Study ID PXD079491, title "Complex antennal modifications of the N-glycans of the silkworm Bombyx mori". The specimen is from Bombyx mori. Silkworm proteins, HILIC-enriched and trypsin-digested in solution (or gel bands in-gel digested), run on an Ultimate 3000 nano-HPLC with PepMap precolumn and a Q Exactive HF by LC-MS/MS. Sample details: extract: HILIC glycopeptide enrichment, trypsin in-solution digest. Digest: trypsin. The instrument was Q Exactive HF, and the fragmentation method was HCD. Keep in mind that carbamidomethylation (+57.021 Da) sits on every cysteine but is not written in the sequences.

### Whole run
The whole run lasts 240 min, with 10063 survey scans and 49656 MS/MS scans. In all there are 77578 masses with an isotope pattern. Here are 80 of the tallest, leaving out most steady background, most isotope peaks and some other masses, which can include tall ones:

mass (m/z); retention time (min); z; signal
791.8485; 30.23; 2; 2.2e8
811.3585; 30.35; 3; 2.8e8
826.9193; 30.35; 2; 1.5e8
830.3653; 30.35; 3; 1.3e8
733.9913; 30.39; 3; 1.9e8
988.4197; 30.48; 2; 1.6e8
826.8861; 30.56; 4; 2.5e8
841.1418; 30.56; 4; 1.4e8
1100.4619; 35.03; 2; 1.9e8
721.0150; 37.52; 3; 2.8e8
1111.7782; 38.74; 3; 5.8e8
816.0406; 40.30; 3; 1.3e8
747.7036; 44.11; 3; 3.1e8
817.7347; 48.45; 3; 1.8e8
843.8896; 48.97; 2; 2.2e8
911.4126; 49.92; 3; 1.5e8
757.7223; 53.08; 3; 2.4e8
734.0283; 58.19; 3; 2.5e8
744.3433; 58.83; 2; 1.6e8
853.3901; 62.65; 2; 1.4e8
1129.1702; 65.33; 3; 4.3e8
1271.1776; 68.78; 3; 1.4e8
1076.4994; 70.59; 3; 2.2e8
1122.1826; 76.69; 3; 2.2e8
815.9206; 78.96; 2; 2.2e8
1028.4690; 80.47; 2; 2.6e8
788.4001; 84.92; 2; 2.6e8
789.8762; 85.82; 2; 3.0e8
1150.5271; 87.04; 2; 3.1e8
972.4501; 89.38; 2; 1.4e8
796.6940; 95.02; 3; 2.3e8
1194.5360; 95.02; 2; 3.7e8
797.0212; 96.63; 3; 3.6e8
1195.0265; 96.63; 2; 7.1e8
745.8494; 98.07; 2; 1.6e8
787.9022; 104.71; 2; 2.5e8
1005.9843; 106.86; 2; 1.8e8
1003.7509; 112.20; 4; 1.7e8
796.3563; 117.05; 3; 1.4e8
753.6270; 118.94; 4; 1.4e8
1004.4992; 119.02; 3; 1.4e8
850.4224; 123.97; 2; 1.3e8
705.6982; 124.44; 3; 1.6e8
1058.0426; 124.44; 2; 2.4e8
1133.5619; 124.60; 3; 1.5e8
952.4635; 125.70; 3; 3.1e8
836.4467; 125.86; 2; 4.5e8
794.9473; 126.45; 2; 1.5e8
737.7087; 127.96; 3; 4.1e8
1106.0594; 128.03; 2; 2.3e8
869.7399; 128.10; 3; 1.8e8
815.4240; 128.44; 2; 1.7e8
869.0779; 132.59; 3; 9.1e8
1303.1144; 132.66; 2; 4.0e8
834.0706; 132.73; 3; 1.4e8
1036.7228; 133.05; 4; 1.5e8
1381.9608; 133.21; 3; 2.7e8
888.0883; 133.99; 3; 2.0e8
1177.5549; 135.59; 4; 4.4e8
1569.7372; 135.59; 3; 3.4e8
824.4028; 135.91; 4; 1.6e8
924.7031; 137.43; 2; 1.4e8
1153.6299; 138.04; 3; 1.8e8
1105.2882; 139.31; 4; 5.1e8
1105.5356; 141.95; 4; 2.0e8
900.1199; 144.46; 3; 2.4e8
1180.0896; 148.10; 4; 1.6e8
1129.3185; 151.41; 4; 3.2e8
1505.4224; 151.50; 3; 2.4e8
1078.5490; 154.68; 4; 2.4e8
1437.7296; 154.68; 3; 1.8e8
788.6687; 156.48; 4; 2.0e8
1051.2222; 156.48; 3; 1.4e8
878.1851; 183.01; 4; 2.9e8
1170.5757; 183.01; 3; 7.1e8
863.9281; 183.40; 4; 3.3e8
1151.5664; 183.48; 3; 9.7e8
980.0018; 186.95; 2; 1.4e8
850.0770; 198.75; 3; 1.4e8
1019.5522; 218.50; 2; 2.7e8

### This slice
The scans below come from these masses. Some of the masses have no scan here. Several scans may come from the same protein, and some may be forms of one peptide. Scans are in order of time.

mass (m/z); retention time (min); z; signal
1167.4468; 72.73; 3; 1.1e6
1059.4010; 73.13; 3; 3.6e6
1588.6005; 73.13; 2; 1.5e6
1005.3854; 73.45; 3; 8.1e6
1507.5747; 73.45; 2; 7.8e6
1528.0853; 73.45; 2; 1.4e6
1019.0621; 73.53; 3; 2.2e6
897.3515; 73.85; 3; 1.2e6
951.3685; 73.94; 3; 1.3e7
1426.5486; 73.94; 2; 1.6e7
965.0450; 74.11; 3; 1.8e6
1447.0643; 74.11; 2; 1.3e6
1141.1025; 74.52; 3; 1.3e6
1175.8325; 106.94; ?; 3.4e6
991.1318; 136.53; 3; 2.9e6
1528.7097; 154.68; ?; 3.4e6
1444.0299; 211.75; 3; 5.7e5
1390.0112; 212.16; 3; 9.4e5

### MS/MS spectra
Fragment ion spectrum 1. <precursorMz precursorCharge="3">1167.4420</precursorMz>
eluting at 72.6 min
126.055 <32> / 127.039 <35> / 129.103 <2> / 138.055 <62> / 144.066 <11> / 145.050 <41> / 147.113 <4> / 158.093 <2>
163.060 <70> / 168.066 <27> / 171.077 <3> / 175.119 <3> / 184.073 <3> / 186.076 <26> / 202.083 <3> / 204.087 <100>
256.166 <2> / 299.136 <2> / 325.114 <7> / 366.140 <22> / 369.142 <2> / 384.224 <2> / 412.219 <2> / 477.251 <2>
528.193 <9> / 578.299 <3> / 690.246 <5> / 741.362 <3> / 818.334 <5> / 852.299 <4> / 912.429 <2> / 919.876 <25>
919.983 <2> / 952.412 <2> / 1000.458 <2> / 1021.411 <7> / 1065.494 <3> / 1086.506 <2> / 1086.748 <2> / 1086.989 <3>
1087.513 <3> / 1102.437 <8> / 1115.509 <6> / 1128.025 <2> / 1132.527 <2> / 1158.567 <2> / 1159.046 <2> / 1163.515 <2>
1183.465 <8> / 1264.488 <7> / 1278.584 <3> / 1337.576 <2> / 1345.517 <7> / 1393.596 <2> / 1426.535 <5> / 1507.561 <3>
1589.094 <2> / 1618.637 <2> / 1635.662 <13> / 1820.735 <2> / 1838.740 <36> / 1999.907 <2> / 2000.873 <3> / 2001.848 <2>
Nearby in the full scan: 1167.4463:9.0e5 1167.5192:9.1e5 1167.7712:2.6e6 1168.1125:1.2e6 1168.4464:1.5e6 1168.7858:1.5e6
Peak labels: y1 +K 147.113; y4 +CGL 477.251; y5 +T 578.299; y6 +Y 741.362; y8 +GN 912.429; b2 +SN 202.083; y1-H2O 129.103; b2-H2O 184.073; HexNAc fragment oxonium 138.055; HexNAc fragment oxonium 144.066; HexNAc-2H2O oxonium 168.066; HexNAc-H2O oxonium 186.076; HexNAc oxonium 204.087; HexHexNAc oxonium 366.140; Hex2HexNAc oxonium 528.193; Y0^2 818.334; Y1^2 919.876; Y2^2 1021.411; Y3^2 1102.437; Y4^2 1183.465; Y5^2 1264.488; Y0 1635.662; Y1 1838.740
Peptide matches:
1. SNEDDYGN[Glycan:HexNAc2Hex9]YTCGLK	fairly confident
Source protein: Ig-like domain-containing protein (A0A8R2M3H5)

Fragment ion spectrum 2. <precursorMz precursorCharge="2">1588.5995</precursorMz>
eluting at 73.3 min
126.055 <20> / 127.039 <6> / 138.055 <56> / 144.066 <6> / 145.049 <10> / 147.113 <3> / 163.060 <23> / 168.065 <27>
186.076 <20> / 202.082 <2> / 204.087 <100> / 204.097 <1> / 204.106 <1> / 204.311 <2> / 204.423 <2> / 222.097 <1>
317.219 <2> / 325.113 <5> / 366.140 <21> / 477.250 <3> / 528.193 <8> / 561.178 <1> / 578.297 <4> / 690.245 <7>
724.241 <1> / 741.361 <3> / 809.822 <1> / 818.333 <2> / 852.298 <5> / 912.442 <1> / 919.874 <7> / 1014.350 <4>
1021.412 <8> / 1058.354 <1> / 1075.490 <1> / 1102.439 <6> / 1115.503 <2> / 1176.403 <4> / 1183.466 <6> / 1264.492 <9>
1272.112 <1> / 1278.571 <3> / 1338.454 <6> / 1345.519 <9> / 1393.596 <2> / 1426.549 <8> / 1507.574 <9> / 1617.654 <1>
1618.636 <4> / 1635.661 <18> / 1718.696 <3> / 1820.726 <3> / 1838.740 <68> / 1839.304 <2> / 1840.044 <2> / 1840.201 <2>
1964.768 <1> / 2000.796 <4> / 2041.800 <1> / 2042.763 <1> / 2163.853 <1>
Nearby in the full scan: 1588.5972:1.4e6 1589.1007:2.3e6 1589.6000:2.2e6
Peak labels: y1 +K 147.113; y3 +GL 317.219; y4 +C 477.250; y5 +T 578.297; y6 +Y 741.361; y9 +YGN 1075.490; b2 +SN 202.082; b5 +EDD 561.178; b6 +Y 724.241; HexNAc fragment oxonium 138.055; HexNAc fragment oxonium 144.066; HexNAc-2H2O oxonium 168.065; HexNAc-H2O oxonium 186.076; HexNAc oxonium 204.087; HexHexNAc oxonium 366.140; Hex2HexNAc oxonium 528.193; Y0^2 818.333; Y1^2 919.874; Y2^2 1021.412; Y3^2 1102.439; Y4^2 1183.466; Y5^2 1264.492; Y0 1635.661; Y1 1838.740; Y2 2041.800
Peptide matches:
1. SNEDDYGN[Glycan:HexNAc2Hex7]YTCGLK	fairly confident
Source protein: Ig-like domain-containing protein (A0A8R2M3H5)

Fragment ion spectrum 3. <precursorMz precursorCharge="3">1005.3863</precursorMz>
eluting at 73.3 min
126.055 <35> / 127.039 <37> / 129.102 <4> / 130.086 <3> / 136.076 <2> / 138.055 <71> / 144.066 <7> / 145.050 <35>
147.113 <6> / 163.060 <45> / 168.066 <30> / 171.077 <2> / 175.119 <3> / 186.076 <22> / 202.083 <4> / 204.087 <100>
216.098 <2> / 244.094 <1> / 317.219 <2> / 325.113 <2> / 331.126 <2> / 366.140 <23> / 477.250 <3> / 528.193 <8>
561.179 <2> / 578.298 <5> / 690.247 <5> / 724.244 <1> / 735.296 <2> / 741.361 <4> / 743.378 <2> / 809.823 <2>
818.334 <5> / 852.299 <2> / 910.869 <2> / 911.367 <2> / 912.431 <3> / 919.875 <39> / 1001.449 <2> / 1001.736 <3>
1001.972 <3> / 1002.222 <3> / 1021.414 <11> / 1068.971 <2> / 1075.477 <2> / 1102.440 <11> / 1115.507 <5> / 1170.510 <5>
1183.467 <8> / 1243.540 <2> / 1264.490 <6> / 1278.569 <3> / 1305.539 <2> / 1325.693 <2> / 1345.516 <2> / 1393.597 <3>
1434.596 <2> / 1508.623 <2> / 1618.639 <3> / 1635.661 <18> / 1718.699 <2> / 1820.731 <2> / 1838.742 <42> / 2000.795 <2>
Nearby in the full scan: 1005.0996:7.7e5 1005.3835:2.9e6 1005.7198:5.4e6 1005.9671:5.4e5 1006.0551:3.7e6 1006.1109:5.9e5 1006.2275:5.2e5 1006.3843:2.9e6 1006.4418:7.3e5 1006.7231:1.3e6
Peak labels: y1 +K 147.113; y3 +GL 317.219; y4 +C 477.250; y5 +T 578.298; y6 +Y 741.361; y8 +GN 912.431; y11 +DDY 1305.539; y12 +E 1434.596; b2 +SN 202.083; b3 +E 331.126; b5 +DD 561.179; b6 +Y 724.244; y1-H2O 129.102; y1-NH3 130.086; HexNAc fragment oxonium 138.055; HexNAc fragment oxonium 144.066; HexNAc-2H2O oxonium 168.066; HexNAc-H2O oxonium 186.076; HexNAc oxonium 204.087; HexHexNAc oxonium 366.140; Hex2HexNAc oxonium 528.193; Y3^3 735.296; Y0^2 818.334; Y1^2 919.875; Y2^2 1021.414; Y3^2 1102.440; Y4^2 1183.467; Y5^2 1264.490; Y0 1635.661; Y1 1838.742; internal NE-CO 216.098; internal NE 244.094; imm Y 136.076
Peptide matches:
1. SNEDDYGN[Glycan:HexNAc2Hex6]YTCGLK	fairly confident
Source protein: Ig-like domain-containing protein (A0A8R2M3H5)

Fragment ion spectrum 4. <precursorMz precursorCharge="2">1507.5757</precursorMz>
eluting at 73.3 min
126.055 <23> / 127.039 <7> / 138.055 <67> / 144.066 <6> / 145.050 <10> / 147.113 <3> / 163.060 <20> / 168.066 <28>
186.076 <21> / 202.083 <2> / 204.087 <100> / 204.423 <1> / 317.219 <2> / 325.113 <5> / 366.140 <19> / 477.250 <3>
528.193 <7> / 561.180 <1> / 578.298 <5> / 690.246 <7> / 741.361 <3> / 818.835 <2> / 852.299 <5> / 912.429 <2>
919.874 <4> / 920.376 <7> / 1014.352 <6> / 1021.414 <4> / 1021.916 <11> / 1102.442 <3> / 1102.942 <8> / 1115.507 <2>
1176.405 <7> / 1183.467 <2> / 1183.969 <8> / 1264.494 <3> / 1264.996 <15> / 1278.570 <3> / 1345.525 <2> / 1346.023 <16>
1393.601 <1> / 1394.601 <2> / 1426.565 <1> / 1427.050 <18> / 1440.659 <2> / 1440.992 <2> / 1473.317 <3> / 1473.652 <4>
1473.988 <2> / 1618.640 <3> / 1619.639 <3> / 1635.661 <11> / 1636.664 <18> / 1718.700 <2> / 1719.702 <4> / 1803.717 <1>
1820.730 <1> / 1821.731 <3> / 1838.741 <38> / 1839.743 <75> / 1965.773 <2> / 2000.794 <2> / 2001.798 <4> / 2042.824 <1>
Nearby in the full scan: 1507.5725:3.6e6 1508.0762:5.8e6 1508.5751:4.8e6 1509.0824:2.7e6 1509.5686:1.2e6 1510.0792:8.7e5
Peak labels: y1 +K 147.113; y3 +GL 317.219; y4 +C 477.250; y5 +T 578.298; y6 +Y 741.361; y8 +GN 912.429; b2 +SN 202.083; b5 +EDD 561.180; HexNAc fragment oxonium 138.055; HexNAc fragment oxonium 144.066; HexNAc-2H2O oxonium 168.066; HexNAc-H2O oxonium 186.076; HexNAc oxonium 204.087; HexHexNAc oxonium 366.140; Hex2HexNAc oxonium 528.193; Y1^2 919.874; Y2^2 1021.414; Y3^2 1102.442; Y4^2 1183.467; Y5^2 1264.494; Y0 1635.661; Y1 1838.741; Y1^2 M+1 920.376; Y0 M+1 1636.664; Y1 M+1 1839.743
Peptide matches:
1. SNEDDYGN[Glycan:HexNAc2Hex6]YTCGLK	fairly confident
Source protein: Ig-like domain-containing protein (A0A8R2M3H5)

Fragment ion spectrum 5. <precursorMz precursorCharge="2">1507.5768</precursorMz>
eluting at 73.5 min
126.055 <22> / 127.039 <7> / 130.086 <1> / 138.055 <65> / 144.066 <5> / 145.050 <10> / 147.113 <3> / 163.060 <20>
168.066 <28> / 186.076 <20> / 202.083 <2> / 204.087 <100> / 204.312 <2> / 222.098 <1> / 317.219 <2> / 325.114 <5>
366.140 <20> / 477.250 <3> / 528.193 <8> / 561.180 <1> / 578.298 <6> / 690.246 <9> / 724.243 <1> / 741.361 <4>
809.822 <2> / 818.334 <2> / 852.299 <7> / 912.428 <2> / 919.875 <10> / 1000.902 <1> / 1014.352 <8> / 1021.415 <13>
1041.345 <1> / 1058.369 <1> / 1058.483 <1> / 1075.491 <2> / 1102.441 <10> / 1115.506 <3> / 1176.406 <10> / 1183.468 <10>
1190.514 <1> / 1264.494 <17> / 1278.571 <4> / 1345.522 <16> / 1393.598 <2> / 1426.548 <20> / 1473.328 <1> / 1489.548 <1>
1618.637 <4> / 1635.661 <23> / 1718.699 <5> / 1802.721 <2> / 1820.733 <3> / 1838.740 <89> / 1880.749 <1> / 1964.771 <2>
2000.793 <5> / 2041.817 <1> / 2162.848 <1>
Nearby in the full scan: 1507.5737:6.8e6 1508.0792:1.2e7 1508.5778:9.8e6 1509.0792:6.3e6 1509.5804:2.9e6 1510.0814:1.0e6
Peak labels: y1 +K 147.113; y3 +GL 317.219; y4 +C 477.250; y5 +T 578.298; y6 +Y 741.361; y8 +GN 912.428; y9 +Y 1075.491; y10 +D 1190.514; b2 +SN 202.083; b5 +EDD 561.180; b6 +Y 724.243; b9 +GNY 1058.369; b13 1489.548; y1-NH3 130.086; b9-NH3 1041.345; HexNAc fragment oxonium 138.055; HexNAc fragment oxonium 144.066; HexNAc-2H2O oxonium 168.066; HexNAc-H2O oxonium 186.076; HexNAc oxonium 204.087; HexHexNAc oxonium 366.140; Hex2HexNAc oxonium 528.193; Y0^2 818.334; Y1^2 919.875; Y2^2 1021.415; Y3^2 1102.441; Y4^2 1183.468; Y5^2 1264.494; Y0 1635.661; Y1 1838.740; Y2 2041.817
Peptide matches:
1. SNEDDYGN[Glycan:HexNAc2Hex6]YTCGLK	fairly confident
Source protein: Ig-like domain-containing protein (A0A8R2M3H5)

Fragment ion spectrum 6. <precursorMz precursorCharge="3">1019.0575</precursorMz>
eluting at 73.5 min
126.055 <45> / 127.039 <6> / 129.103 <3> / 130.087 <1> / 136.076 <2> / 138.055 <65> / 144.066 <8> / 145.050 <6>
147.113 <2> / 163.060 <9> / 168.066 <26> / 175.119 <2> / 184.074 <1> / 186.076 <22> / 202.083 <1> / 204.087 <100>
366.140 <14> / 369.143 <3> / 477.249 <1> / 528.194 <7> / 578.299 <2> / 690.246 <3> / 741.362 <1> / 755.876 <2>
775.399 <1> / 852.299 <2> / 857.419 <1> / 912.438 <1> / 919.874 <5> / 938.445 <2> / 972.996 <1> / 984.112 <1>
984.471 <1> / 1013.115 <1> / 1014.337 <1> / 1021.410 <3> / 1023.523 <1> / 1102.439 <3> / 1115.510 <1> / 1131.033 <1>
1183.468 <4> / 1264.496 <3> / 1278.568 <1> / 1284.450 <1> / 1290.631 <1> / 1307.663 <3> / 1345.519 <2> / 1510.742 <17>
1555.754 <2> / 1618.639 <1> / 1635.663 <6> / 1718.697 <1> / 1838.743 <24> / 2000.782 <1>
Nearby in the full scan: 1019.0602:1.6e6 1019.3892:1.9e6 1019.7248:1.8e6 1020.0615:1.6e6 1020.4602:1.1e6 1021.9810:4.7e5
Peak labels: y1 +K 147.113; y4 +CGL 477.249; y5 +T 578.299; y6 +Y 741.362; b2 +SN 202.083; y1-H2O 129.103; y1-NH3 130.087; b2-H2O 184.074; HexNAc fragment oxonium 138.055; HexNAc fragment oxonium 144.066; HexNAc-2H2O oxonium 168.066; HexNAc-H2O oxonium 186.076; HexNAc oxonium 204.087; HexHexNAc oxonium 366.140; Hex2HexNAc oxonium 528.194; Y1^2 919.874; Y2^2 1021.410; Y3^2 1102.439; Y4^2 1183.468; Y5^2 1264.496; Y0 1635.663; Y1 1838.743; imm Y 136.076
Peptide matches:
1. SNEDDYGN[Glycan:HexNAc3Hex5]YTCGLK	fairly confident
Source protein: Ig-like domain-containing protein (A0A8R2M3H5)

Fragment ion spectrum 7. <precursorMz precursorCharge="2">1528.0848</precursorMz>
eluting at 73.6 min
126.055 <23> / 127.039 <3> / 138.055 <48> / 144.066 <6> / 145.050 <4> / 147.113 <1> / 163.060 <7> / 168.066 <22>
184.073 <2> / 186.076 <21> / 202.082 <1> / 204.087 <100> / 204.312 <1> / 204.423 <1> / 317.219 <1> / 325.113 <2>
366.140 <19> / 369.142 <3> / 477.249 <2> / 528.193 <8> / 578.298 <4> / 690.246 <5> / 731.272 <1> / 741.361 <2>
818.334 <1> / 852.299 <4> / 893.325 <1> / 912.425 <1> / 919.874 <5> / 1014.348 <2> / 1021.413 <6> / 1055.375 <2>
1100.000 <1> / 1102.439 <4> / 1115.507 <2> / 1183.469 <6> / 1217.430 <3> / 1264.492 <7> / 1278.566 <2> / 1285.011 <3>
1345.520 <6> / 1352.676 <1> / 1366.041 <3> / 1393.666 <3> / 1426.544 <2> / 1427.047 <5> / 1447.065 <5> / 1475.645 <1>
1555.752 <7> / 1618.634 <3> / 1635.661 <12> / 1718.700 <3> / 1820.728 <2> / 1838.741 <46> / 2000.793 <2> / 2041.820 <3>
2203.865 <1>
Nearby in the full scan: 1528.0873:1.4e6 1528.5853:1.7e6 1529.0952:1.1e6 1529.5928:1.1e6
Peak labels: y1 +K 147.113; y3 +GL 317.219; y4 +C 477.249; y5 +T 578.298; y6 +Y 741.361; y8 +GN 912.425; b2 +SN 202.082; b2-H2O 184.073; HexNAc fragment oxonium 138.055; HexNAc fragment oxonium 144.066; HexNAc-2H2O oxonium 168.066; HexNAc-H2O oxonium 186.076; HexNAc oxonium 204.087; HexHexNAc oxonium 366.140; Hex2HexNAc oxonium 528.193; Y0^2 818.334; Y1^2 919.874; Y2^2 1021.413; Y3^2 1102.439; Y4^2 1183.469; Y5^2 1264.492; Y0 1635.661; Y1 1838.741; Y2 2041.820; Y3 2203.865
Peptide matches:
1. SNEDDYGN[Glycan:HexNAc3Hex5]YTCGLK	fairly confident
Source protein: Ig-like domain-containing protein (A0A8R2M3H5)

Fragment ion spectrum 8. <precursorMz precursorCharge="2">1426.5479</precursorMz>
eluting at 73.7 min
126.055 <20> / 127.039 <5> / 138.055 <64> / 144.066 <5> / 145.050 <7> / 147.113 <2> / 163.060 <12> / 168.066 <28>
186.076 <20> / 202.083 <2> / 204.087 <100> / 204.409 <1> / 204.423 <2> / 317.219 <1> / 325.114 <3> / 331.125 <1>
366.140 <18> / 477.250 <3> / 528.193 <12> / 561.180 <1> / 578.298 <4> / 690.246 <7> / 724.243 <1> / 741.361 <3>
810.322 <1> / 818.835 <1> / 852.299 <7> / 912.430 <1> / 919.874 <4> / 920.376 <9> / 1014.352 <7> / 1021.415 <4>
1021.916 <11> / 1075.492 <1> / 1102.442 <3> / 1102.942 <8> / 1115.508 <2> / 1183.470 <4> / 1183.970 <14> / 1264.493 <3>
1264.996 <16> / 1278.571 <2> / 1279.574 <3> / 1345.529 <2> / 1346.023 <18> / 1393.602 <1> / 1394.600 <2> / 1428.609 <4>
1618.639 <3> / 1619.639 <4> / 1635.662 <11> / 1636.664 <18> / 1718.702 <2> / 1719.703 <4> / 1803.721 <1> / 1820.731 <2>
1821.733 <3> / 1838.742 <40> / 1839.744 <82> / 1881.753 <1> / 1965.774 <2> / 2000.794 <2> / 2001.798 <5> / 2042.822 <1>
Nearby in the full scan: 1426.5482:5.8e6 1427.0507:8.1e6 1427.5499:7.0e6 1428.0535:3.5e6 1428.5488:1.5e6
Peak labels: y1 +K 147.113; y3 +GL 317.219; y4 +C 477.250; y5 +T 578.298; y6 +Y 741.361; y8 +GN 912.430; y9 +Y 1075.492; b2 +SN 202.083; b3 +E 331.125; b5 +DD 561.180; b6 +Y 724.243; HexNAc fragment oxonium 138.055; HexNAc fragment oxonium 144.066; HexNAc-2H2O oxonium 168.066; HexNAc-H2O oxonium 186.076; HexNAc oxonium 204.087; HexHexNAc oxonium 366.140; Hex2HexNAc oxonium 528.193; Y1^2 919.874; Y2^2 1021.415; Y3^2 1102.442; Y4^2 1183.470; Y5^2 1264.493; Y0 1635.662; Y1 1838.742; Y1^2 M+1 920.376; Y0 M+1 1636.664; Y1 M+1 1839.744
Peptide matches:
1. SNEDDYGN[Glycan:HexNAc2Hex5]YTCGLK	fairly confident
Source protein: Ig-like domain-containing protein (A0A8R2M3H5)

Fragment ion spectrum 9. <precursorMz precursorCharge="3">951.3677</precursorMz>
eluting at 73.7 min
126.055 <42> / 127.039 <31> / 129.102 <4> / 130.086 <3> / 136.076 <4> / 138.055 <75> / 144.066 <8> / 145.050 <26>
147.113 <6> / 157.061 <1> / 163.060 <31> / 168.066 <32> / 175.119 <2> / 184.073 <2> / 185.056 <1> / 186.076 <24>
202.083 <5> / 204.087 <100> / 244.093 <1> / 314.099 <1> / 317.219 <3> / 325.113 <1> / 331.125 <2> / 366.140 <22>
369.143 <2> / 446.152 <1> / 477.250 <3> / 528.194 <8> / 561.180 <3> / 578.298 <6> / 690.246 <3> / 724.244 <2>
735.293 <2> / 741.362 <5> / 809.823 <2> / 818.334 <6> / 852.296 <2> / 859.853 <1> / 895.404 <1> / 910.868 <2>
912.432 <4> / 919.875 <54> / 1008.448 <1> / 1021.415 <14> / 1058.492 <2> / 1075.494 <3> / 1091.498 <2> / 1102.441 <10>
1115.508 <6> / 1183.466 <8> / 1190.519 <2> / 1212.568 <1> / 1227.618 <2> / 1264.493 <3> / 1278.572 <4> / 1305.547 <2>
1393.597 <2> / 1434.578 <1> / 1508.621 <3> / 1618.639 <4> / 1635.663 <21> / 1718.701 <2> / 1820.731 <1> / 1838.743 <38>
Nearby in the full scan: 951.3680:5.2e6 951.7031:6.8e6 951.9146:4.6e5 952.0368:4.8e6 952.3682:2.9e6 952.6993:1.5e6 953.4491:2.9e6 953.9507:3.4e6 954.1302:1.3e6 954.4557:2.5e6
Peak labels: y1 +K 147.113; y3 +GL 317.219; y4 +C 477.250; y5 +T 578.298; y6 +Y 741.362; y8 +GN 912.432; y9 +Y 1075.494; y10 +D 1190.519; y11 +D 1305.547; y12 +E 1434.578; b2 +SN 202.083; b3 +E 331.125; b4 +D 446.152; b5 +D 561.180; b6 +Y 724.244; y1-H2O 129.102; y1-NH3 130.086; y8-NH3 895.404; b2-H2O 184.073; b2-NH3 185.056; b3-NH3 314.099; HexNAc fragment oxonium 138.055; HexNAc fragment oxonium 144.066; HexNAc-2H2O oxonium 168.066; HexNAc-H2O oxonium 186.076; HexNAc oxonium 204.087; HexHexNAc oxonium 366.140; Hex2HexNAc oxonium 528.194; Y3^3 735.293; Y0^2 818.334; Y1^2 919.875; Y2^2 1021.415; Y3^2 1102.441; Y4^2 1183.466; Y5^2 1264.493; Y0 1635.663; Y1 1838.743; internal NE 244.093; imm Y 136.076
Peptide matches:
1. SNEDDYGN[Glycan:HexNAc2Hex5]YTCGLK	fairly confident
Source protein: Ig-like domain-containing protein (A0A8R2M3H5)

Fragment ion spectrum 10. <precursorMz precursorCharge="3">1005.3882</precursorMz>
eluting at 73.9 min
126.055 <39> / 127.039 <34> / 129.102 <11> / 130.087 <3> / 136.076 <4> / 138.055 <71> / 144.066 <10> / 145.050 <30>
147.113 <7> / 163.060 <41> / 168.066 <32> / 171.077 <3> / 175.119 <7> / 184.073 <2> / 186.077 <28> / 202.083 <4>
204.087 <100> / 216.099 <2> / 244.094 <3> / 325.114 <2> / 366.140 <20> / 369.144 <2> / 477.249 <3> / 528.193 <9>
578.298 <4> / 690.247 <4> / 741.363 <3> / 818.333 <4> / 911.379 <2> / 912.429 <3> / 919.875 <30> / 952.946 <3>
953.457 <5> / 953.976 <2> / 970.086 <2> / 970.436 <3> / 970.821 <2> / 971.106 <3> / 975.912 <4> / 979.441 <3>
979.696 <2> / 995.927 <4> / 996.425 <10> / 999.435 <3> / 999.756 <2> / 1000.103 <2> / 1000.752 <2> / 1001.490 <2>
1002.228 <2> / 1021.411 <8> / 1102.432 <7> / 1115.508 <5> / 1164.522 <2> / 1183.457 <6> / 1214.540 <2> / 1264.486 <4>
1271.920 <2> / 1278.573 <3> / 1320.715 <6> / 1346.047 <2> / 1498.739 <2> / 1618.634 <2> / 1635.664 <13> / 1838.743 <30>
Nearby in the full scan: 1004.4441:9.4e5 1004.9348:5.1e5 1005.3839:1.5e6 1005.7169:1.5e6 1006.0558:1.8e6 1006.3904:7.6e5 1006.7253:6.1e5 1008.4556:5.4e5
Peak labels: y1 +K 147.113; y4 +CGL 477.249; y5 +T 578.298; y6 +Y 741.363; y8 +GN 912.429; b2 +SN 202.083; y1-H2O 129.102; y1-NH3 130.087; b2-H2O 184.073; HexNAc fragment oxonium 138.055; HexNAc fragment oxonium 144.066; HexNAc-2H2O oxonium 168.066; HexNAc-H2O oxonium 186.077; HexNAc oxonium 204.087; HexHexNAc oxonium 366.140; Hex2HexNAc oxonium 528.193; Y0^2 818.333; Y1^2 919.875; Y2^2 1021.411; Y3^2 1102.432; Y4^2 1183.457; Y5^2 1264.486; Y0 1635.664; Y1 1838.743; internal NE-CO 216.099; internal NE 244.094; imm Y 136.076
Peptide matches:
1. SNEDDYGN[Glycan:HexNAc2Hex6]YTCGLK	fairly confident
Source protein: Ig-like domain-containing protein (A0A8R2M3H5)

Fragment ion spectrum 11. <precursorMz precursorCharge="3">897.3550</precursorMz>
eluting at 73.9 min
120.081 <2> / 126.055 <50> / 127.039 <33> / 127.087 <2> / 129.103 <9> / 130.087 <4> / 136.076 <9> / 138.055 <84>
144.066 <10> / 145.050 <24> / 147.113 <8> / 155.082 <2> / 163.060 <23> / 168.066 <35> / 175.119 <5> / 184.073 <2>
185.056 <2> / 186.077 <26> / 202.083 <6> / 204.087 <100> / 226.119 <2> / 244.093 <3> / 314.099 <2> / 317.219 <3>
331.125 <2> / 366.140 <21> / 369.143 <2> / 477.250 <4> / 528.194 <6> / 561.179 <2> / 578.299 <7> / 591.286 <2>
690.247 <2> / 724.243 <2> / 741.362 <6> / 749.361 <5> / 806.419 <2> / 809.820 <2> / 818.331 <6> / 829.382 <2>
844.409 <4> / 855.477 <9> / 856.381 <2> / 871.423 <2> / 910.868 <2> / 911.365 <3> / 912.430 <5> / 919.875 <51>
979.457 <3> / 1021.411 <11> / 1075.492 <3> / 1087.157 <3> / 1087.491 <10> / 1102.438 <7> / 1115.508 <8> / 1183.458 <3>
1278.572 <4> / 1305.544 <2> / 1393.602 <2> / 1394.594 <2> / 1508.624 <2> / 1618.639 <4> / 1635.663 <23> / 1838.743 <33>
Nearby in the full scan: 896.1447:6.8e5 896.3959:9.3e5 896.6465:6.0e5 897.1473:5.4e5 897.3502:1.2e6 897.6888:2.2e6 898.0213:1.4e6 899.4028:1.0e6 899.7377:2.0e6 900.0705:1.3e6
Peak labels: y1 +K 147.113; y3 +GL 317.219; y4 +C 477.250; y5 +T 578.299; y6 +Y 741.362; y8 +GN 912.430; y9 +Y 1075.492; y11 +DD 1305.544; b2 +SN 202.083; b3 +E 331.125; b5 +DD 561.179; b6 +Y 724.243; y1-H2O 129.103; y1-NH3 130.087; b2-H2O 184.073; b2-NH3 185.056; b3-NH3 314.099; HexNAc fragment oxonium 138.055; HexNAc fragment oxonium 144.066; HexNAc-2H2O oxonium 168.066; HexNAc-H2O oxonium 186.077; HexNAc oxonium 204.087; HexHexNAc oxonium 366.140; Hex2HexNAc oxonium 528.194; Y0^2 818.331; Y1^2 919.875; Y2^2 1021.411; Y3^2 1102.438; Y4^2 1183.458; Y0 1635.663; Y1 1838.743; internal NE 244.093; imm Y 136.076
Peptide matches:
1. SNEDDYGNYTCGLK carrying about 1054 Da of N-glycan of unsettled composition	fairly confident
Source protein: Ig-like domain-containing protein (A0A8R2M3H5)

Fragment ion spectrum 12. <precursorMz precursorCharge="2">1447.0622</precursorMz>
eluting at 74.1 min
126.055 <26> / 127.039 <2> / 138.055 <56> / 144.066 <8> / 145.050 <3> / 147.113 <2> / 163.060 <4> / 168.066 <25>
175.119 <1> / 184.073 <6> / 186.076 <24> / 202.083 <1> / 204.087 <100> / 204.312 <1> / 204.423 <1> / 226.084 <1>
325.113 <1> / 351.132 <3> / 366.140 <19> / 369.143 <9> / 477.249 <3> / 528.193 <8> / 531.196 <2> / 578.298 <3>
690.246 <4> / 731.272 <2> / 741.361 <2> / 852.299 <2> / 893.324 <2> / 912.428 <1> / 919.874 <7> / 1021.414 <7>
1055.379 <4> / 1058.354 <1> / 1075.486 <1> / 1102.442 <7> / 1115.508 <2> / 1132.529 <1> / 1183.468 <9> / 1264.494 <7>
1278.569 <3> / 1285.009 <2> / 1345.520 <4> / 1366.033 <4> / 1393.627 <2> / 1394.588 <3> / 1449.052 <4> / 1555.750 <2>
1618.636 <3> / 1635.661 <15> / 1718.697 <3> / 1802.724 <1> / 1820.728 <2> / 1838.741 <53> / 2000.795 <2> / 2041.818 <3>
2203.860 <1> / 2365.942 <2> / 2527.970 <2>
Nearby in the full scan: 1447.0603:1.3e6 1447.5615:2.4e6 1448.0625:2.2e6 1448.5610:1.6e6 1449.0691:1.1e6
Peak labels: y1 +K 147.113; y4 +CGL 477.249; y5 +T 578.298; y6 +Y 741.361; y8 +GN 912.428; y9 +Y 1075.486; b2 +SN 202.083; b2-H2O 184.073; HexNAc fragment oxonium 138.055; HexNAc fragment oxonium 144.066; HexNAc-2H2O oxonium 168.066; HexNAc-H2O oxonium 186.076; HexNAc oxonium 204.087; HexHexNAc oxonium 366.140; Hex2HexNAc oxonium 528.193; Y1^2 919.874; Y2^2 1021.414; Y3^2 1102.442; Y4^2 1183.468; Y5^2 1264.494; Y0 1635.661; Y1 1838.741; Y2 2041.818; Y3 2203.860; Y4 2365.942; Y5 2527.970
Peptide matches:
1. SNEDDYGN[Glycan:HexNAc3Hex4]YTCGLK	fairly confident
Source protein: Ig-like domain-containing protein (A0A8R2M3H5)

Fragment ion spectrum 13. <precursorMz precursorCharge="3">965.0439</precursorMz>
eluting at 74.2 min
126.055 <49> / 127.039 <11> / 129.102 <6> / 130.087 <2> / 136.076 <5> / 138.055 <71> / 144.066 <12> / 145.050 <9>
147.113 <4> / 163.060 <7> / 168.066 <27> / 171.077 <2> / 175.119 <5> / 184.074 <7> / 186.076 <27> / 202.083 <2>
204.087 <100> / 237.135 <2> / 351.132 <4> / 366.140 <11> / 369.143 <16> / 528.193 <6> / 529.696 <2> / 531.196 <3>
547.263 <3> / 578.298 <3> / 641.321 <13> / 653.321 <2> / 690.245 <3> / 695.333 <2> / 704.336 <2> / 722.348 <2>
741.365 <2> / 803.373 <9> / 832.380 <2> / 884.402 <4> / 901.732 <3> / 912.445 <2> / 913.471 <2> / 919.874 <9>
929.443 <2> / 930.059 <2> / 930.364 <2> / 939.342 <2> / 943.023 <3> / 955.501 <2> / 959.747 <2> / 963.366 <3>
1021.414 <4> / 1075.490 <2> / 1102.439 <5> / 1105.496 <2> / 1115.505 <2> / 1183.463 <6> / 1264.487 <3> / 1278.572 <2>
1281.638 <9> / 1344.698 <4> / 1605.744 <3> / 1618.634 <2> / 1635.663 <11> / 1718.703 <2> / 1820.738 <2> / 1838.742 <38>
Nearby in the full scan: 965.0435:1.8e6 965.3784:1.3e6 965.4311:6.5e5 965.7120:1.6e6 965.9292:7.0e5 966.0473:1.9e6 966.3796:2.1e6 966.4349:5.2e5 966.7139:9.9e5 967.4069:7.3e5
Peak labels: y1 +K 147.113; y5 578.298; y6 +Y 741.365; y9 +YGN 1075.490; b2 +SN 202.083; y1-H2O 129.102; y1-NH3 130.087; b2-H2O 184.074; HexNAc fragment oxonium 138.055; HexNAc fragment oxonium 144.066; HexNAc-2H2O oxonium 168.066; HexNAc-H2O oxonium 186.076; HexNAc oxonium 204.087; HexHexNAc oxonium 366.140; Hex2HexNAc oxonium 528.193; Y1^2 919.874; Y2^2 1021.414; Y3^2 1102.439; Y4^2 1183.463; Y5^2 1264.487; Y0 1635.663; Y1 1838.742; imm Y 136.076
Peptide matches:
1. SNEDDYGN[Glycan:HexNAc3Hex4]YTCGLK	fairly confident
Source protein: Ig-like domain-containing protein (A0A8R2M3H5)

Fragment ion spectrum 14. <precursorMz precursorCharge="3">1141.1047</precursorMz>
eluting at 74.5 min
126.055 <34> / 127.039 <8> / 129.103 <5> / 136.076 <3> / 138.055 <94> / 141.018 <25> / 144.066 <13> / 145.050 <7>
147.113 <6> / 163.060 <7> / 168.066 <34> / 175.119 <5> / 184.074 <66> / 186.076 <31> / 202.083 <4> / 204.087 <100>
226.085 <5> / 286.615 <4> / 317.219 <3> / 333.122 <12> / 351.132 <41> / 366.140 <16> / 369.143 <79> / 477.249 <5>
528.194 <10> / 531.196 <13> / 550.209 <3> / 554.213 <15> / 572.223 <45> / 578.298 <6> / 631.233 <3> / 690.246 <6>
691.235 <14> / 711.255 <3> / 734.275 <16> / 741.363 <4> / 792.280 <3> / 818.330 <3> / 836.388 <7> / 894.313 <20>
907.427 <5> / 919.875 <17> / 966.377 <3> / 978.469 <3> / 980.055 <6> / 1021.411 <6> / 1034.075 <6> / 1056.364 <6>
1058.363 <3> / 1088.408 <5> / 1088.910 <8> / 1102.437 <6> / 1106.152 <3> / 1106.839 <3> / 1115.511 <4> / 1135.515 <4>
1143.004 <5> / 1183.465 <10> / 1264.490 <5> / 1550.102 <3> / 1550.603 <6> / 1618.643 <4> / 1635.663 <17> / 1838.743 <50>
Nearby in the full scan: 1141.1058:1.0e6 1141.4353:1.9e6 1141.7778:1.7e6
Peak labels: y1 +K 147.113; y3 +GL 317.219; y4 +C 477.249; y5 +T 578.298; y6 +Y 741.363; b2 +SN 202.083; b9 1058.363; y1-H2O 129.103; b2-H2O 184.074; HexNAc fragment oxonium 138.055; HexNAc fragment oxonium 144.066; HexNAc-2H2O oxonium 168.066; HexNAc-H2O oxonium 186.076; HexNAc oxonium 204.087; HexHexNAc oxonium 366.140; Hex2HexNAc oxonium 528.194; Y0^2 818.330; Y1^2 919.875; Y2^2 1021.411; Y3^2 1102.437; Y4^2 1183.465; Y5^2 1264.490; Y0 1635.663; Y1 1838.743; imm Y 136.076
Peptide matches:
1. SNEDDYGN[Glycan:HexNAc4Hex6]YTCGLK selected as M+1	fairly confident
Source protein: Ig-like domain-containing protein (A0A8R2M3H5)

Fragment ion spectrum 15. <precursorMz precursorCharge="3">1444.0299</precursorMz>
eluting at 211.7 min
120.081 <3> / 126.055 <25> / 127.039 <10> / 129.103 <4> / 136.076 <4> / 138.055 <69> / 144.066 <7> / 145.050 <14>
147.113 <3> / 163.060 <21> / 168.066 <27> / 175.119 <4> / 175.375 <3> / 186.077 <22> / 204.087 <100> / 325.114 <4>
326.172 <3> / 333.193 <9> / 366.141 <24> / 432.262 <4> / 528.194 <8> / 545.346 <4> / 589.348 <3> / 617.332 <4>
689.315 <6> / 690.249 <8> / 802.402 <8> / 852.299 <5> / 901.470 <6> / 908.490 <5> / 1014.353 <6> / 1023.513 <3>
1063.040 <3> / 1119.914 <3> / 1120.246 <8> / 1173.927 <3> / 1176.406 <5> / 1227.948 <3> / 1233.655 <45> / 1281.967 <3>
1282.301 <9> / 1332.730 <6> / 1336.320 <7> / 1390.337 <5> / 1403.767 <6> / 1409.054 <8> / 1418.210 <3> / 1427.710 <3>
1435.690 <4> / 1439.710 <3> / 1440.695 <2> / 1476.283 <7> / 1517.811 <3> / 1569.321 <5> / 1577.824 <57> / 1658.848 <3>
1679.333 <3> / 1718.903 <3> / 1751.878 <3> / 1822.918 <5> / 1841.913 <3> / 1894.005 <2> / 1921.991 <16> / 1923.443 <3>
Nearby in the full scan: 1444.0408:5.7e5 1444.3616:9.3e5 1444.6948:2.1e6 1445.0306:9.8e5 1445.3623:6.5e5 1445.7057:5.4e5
Peak labels: y1 +K 147.113; y2 +W 333.193; y3 +V 432.262; y4 +I 545.346; y7 +SFE 908.490; y8 +D 1023.513; y10 +PL 1233.655; y10^2 617.332; y11 +V 1332.730; y12 +A 1403.767; b5 589.348; b15 1718.903; y1-H2O 129.103; HexNAc fragment oxonium 138.055; HexNAc fragment oxonium 144.066; HexNAc-2H2O oxonium 168.066; HexNAc-H2O oxonium 186.077; HexNAc oxonium 204.087; HexHexNAc oxonium 366.141; Hex2HexNAc oxonium 528.194; Y2^3 1119.914; Y3^3 1173.927; Y4^3 1227.948; Y5^3 1281.967; Y0^2 1476.283; Y1^2 1577.824; internal PLD 326.172; internal PLDSFE 689.315; imm F 120.081; imm Y 136.076; Y2^3 M+1 1120.246; Y5^3 M+1 1282.301
Peptide matches:
1. YIVGRPFNLNCTLAVPLDSFEIVWK, glycosylated (about 1379 Da of glycan, composition uncertain)	fairly confident
Source protein: Ig-like domain-containing protein (A0A8R2M3H5)

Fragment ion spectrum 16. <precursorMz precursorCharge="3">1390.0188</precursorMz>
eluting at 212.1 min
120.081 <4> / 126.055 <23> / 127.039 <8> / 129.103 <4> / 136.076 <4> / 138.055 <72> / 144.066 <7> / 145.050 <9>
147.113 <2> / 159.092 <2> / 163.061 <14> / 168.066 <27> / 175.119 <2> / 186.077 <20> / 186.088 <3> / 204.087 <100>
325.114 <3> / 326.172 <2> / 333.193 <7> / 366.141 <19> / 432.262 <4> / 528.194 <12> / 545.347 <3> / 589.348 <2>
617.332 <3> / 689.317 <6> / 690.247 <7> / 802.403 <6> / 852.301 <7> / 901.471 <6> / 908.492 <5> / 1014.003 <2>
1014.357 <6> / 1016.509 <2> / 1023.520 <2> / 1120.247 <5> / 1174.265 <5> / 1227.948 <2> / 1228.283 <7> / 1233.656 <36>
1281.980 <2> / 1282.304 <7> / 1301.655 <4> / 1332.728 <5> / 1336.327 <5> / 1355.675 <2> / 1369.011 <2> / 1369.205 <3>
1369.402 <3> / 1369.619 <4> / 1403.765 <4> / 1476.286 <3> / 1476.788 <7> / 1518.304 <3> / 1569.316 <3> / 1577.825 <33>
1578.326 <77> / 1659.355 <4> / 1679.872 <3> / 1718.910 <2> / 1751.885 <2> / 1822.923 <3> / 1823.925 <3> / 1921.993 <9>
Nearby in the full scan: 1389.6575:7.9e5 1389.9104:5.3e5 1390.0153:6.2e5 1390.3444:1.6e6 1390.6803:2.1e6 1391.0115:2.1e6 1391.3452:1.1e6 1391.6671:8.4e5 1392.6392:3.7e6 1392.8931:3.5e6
Peak labels: y1 +K 147.113; y2 +W 333.193; y3 +V 432.262; y4 +I 545.347; y7 +SFE 908.492; y8 +D 1023.520; y10 +PL 1233.656; y10^2 617.332; y11 +V 1332.728; y12 +A 1403.765; b5 589.348; b15 1718.910; y1-H2O 129.103; HexNAc fragment oxonium 138.055; HexNAc fragment oxonium 144.066; HexNAc-2H2O oxonium 168.066; HexNAc-H2O oxonium 186.077; HexNAc oxonium 204.087; HexHexNAc oxonium 366.141; Hex2HexNAc oxonium 528.194; Y4^3 1227.948; Y0^2 1476.286; Y1^2 1577.825; internal PLD 326.172; internal PLDSFE 689.317; imm F 120.081; imm Y 136.076; imm W 159.092; Y4^3 M+1 1228.283; Y0^2 M+1 1476.788; Y1^2 M+1 1578.326
Peptide matches:
1. YIVGRPFNLNCTLAVPLDSFEIVWK with an N-glycan of about 1216 Da, composition not settled	fairly confident
Source protein: Ig-like domain-containing protein (A0A8R2M3H5)

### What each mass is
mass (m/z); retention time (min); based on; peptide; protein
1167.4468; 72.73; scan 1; SNEDDYGN[Glycan:HexNAc2Hex9]YTCGLK; Ig-like domain-containing protein (A0A8R2M3H5)
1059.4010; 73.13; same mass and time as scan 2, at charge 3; SNEDDYGN[Glycan:HexNAc2Hex7]YTCGLK; Ig-like domain-containing protein (A0A8R2M3H5)
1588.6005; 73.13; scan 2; SNEDDYGN[Glycan:HexNAc2Hex7]YTCGLK; Ig-like domain-containing protein (A0A8R2M3H5)
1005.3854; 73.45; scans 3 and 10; SNEDDYGN[Glycan:HexNAc2Hex6]YTCGLK; Ig-like domain-containing protein (A0A8R2M3H5)
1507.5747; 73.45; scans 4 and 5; SNEDDYGN[Glycan:HexNAc2Hex6]YTCGLK; Ig-like domain-containing protein (A0A8R2M3H5)
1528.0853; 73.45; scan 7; SNEDDYGN[Glycan:HexNAc3Hex5]YTCGLK; Ig-like domain-containing protein (A0A8R2M3H5)
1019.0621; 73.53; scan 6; SNEDDYGN[Glycan:HexNAc3Hex5]YTCGLK; Ig-like domain-containing protein (A0A8R2M3H5)
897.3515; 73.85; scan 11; SNEDDYGNYTCGLK carrying about 1054 Da of N-glycan of unsettled composition; Ig-like domain-containing protein (A0A8R2M3H5)
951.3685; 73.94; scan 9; SNEDDYGN[Glycan:HexNAc2Hex5]YTCGLK; Ig-like domain-containing protein (A0A8R2M3H5)
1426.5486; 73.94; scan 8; SNEDDYGN[Glycan:HexNAc2Hex5]YTCGLK; Ig-like domain-containing protein (A0A8R2M3H5)
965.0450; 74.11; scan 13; SNEDDYGN[Glycan:HexNAc3Hex4]YTCGLK; Ig-like domain-containing protein (A0A8R2M3H5)
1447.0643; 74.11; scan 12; SNEDDYGN[Glycan:HexNAc3Hex4]YTCGLK; Ig-like domain-containing protein (A0A8R2M3H5)
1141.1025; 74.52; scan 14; SNEDDYGN[Glycan:HexNAc4Hex6]YTCGLK selected as M+1; Ig-like domain-containing protein (A0A8R2M3H5)
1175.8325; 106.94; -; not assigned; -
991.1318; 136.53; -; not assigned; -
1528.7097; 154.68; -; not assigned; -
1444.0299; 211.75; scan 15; YIVGRPFNLNCTLAVPLDSFEIVWK with an N-glycan of about 1379 Da, composition not settled; Ig-like domain-containing protein (A0A8R2M3H5)
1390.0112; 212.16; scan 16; YIVGRPFNLNCTLAVPLDSFEIVWK plus an N-glycan near 1216 Da; its composition is open; Ig-like domain-containing protein (A0A8R2M3H5)

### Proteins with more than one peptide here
- Scans 1, 2, 3, 4, 5, 6, 7, 8, 9, 10, 11, 12, 13, 14, 15 and 16: 2 peptides of Ig-like domain-containing protein (A0A8R2M3H5). These scans cover residues 148-172 and 203-216 of its 376 residues.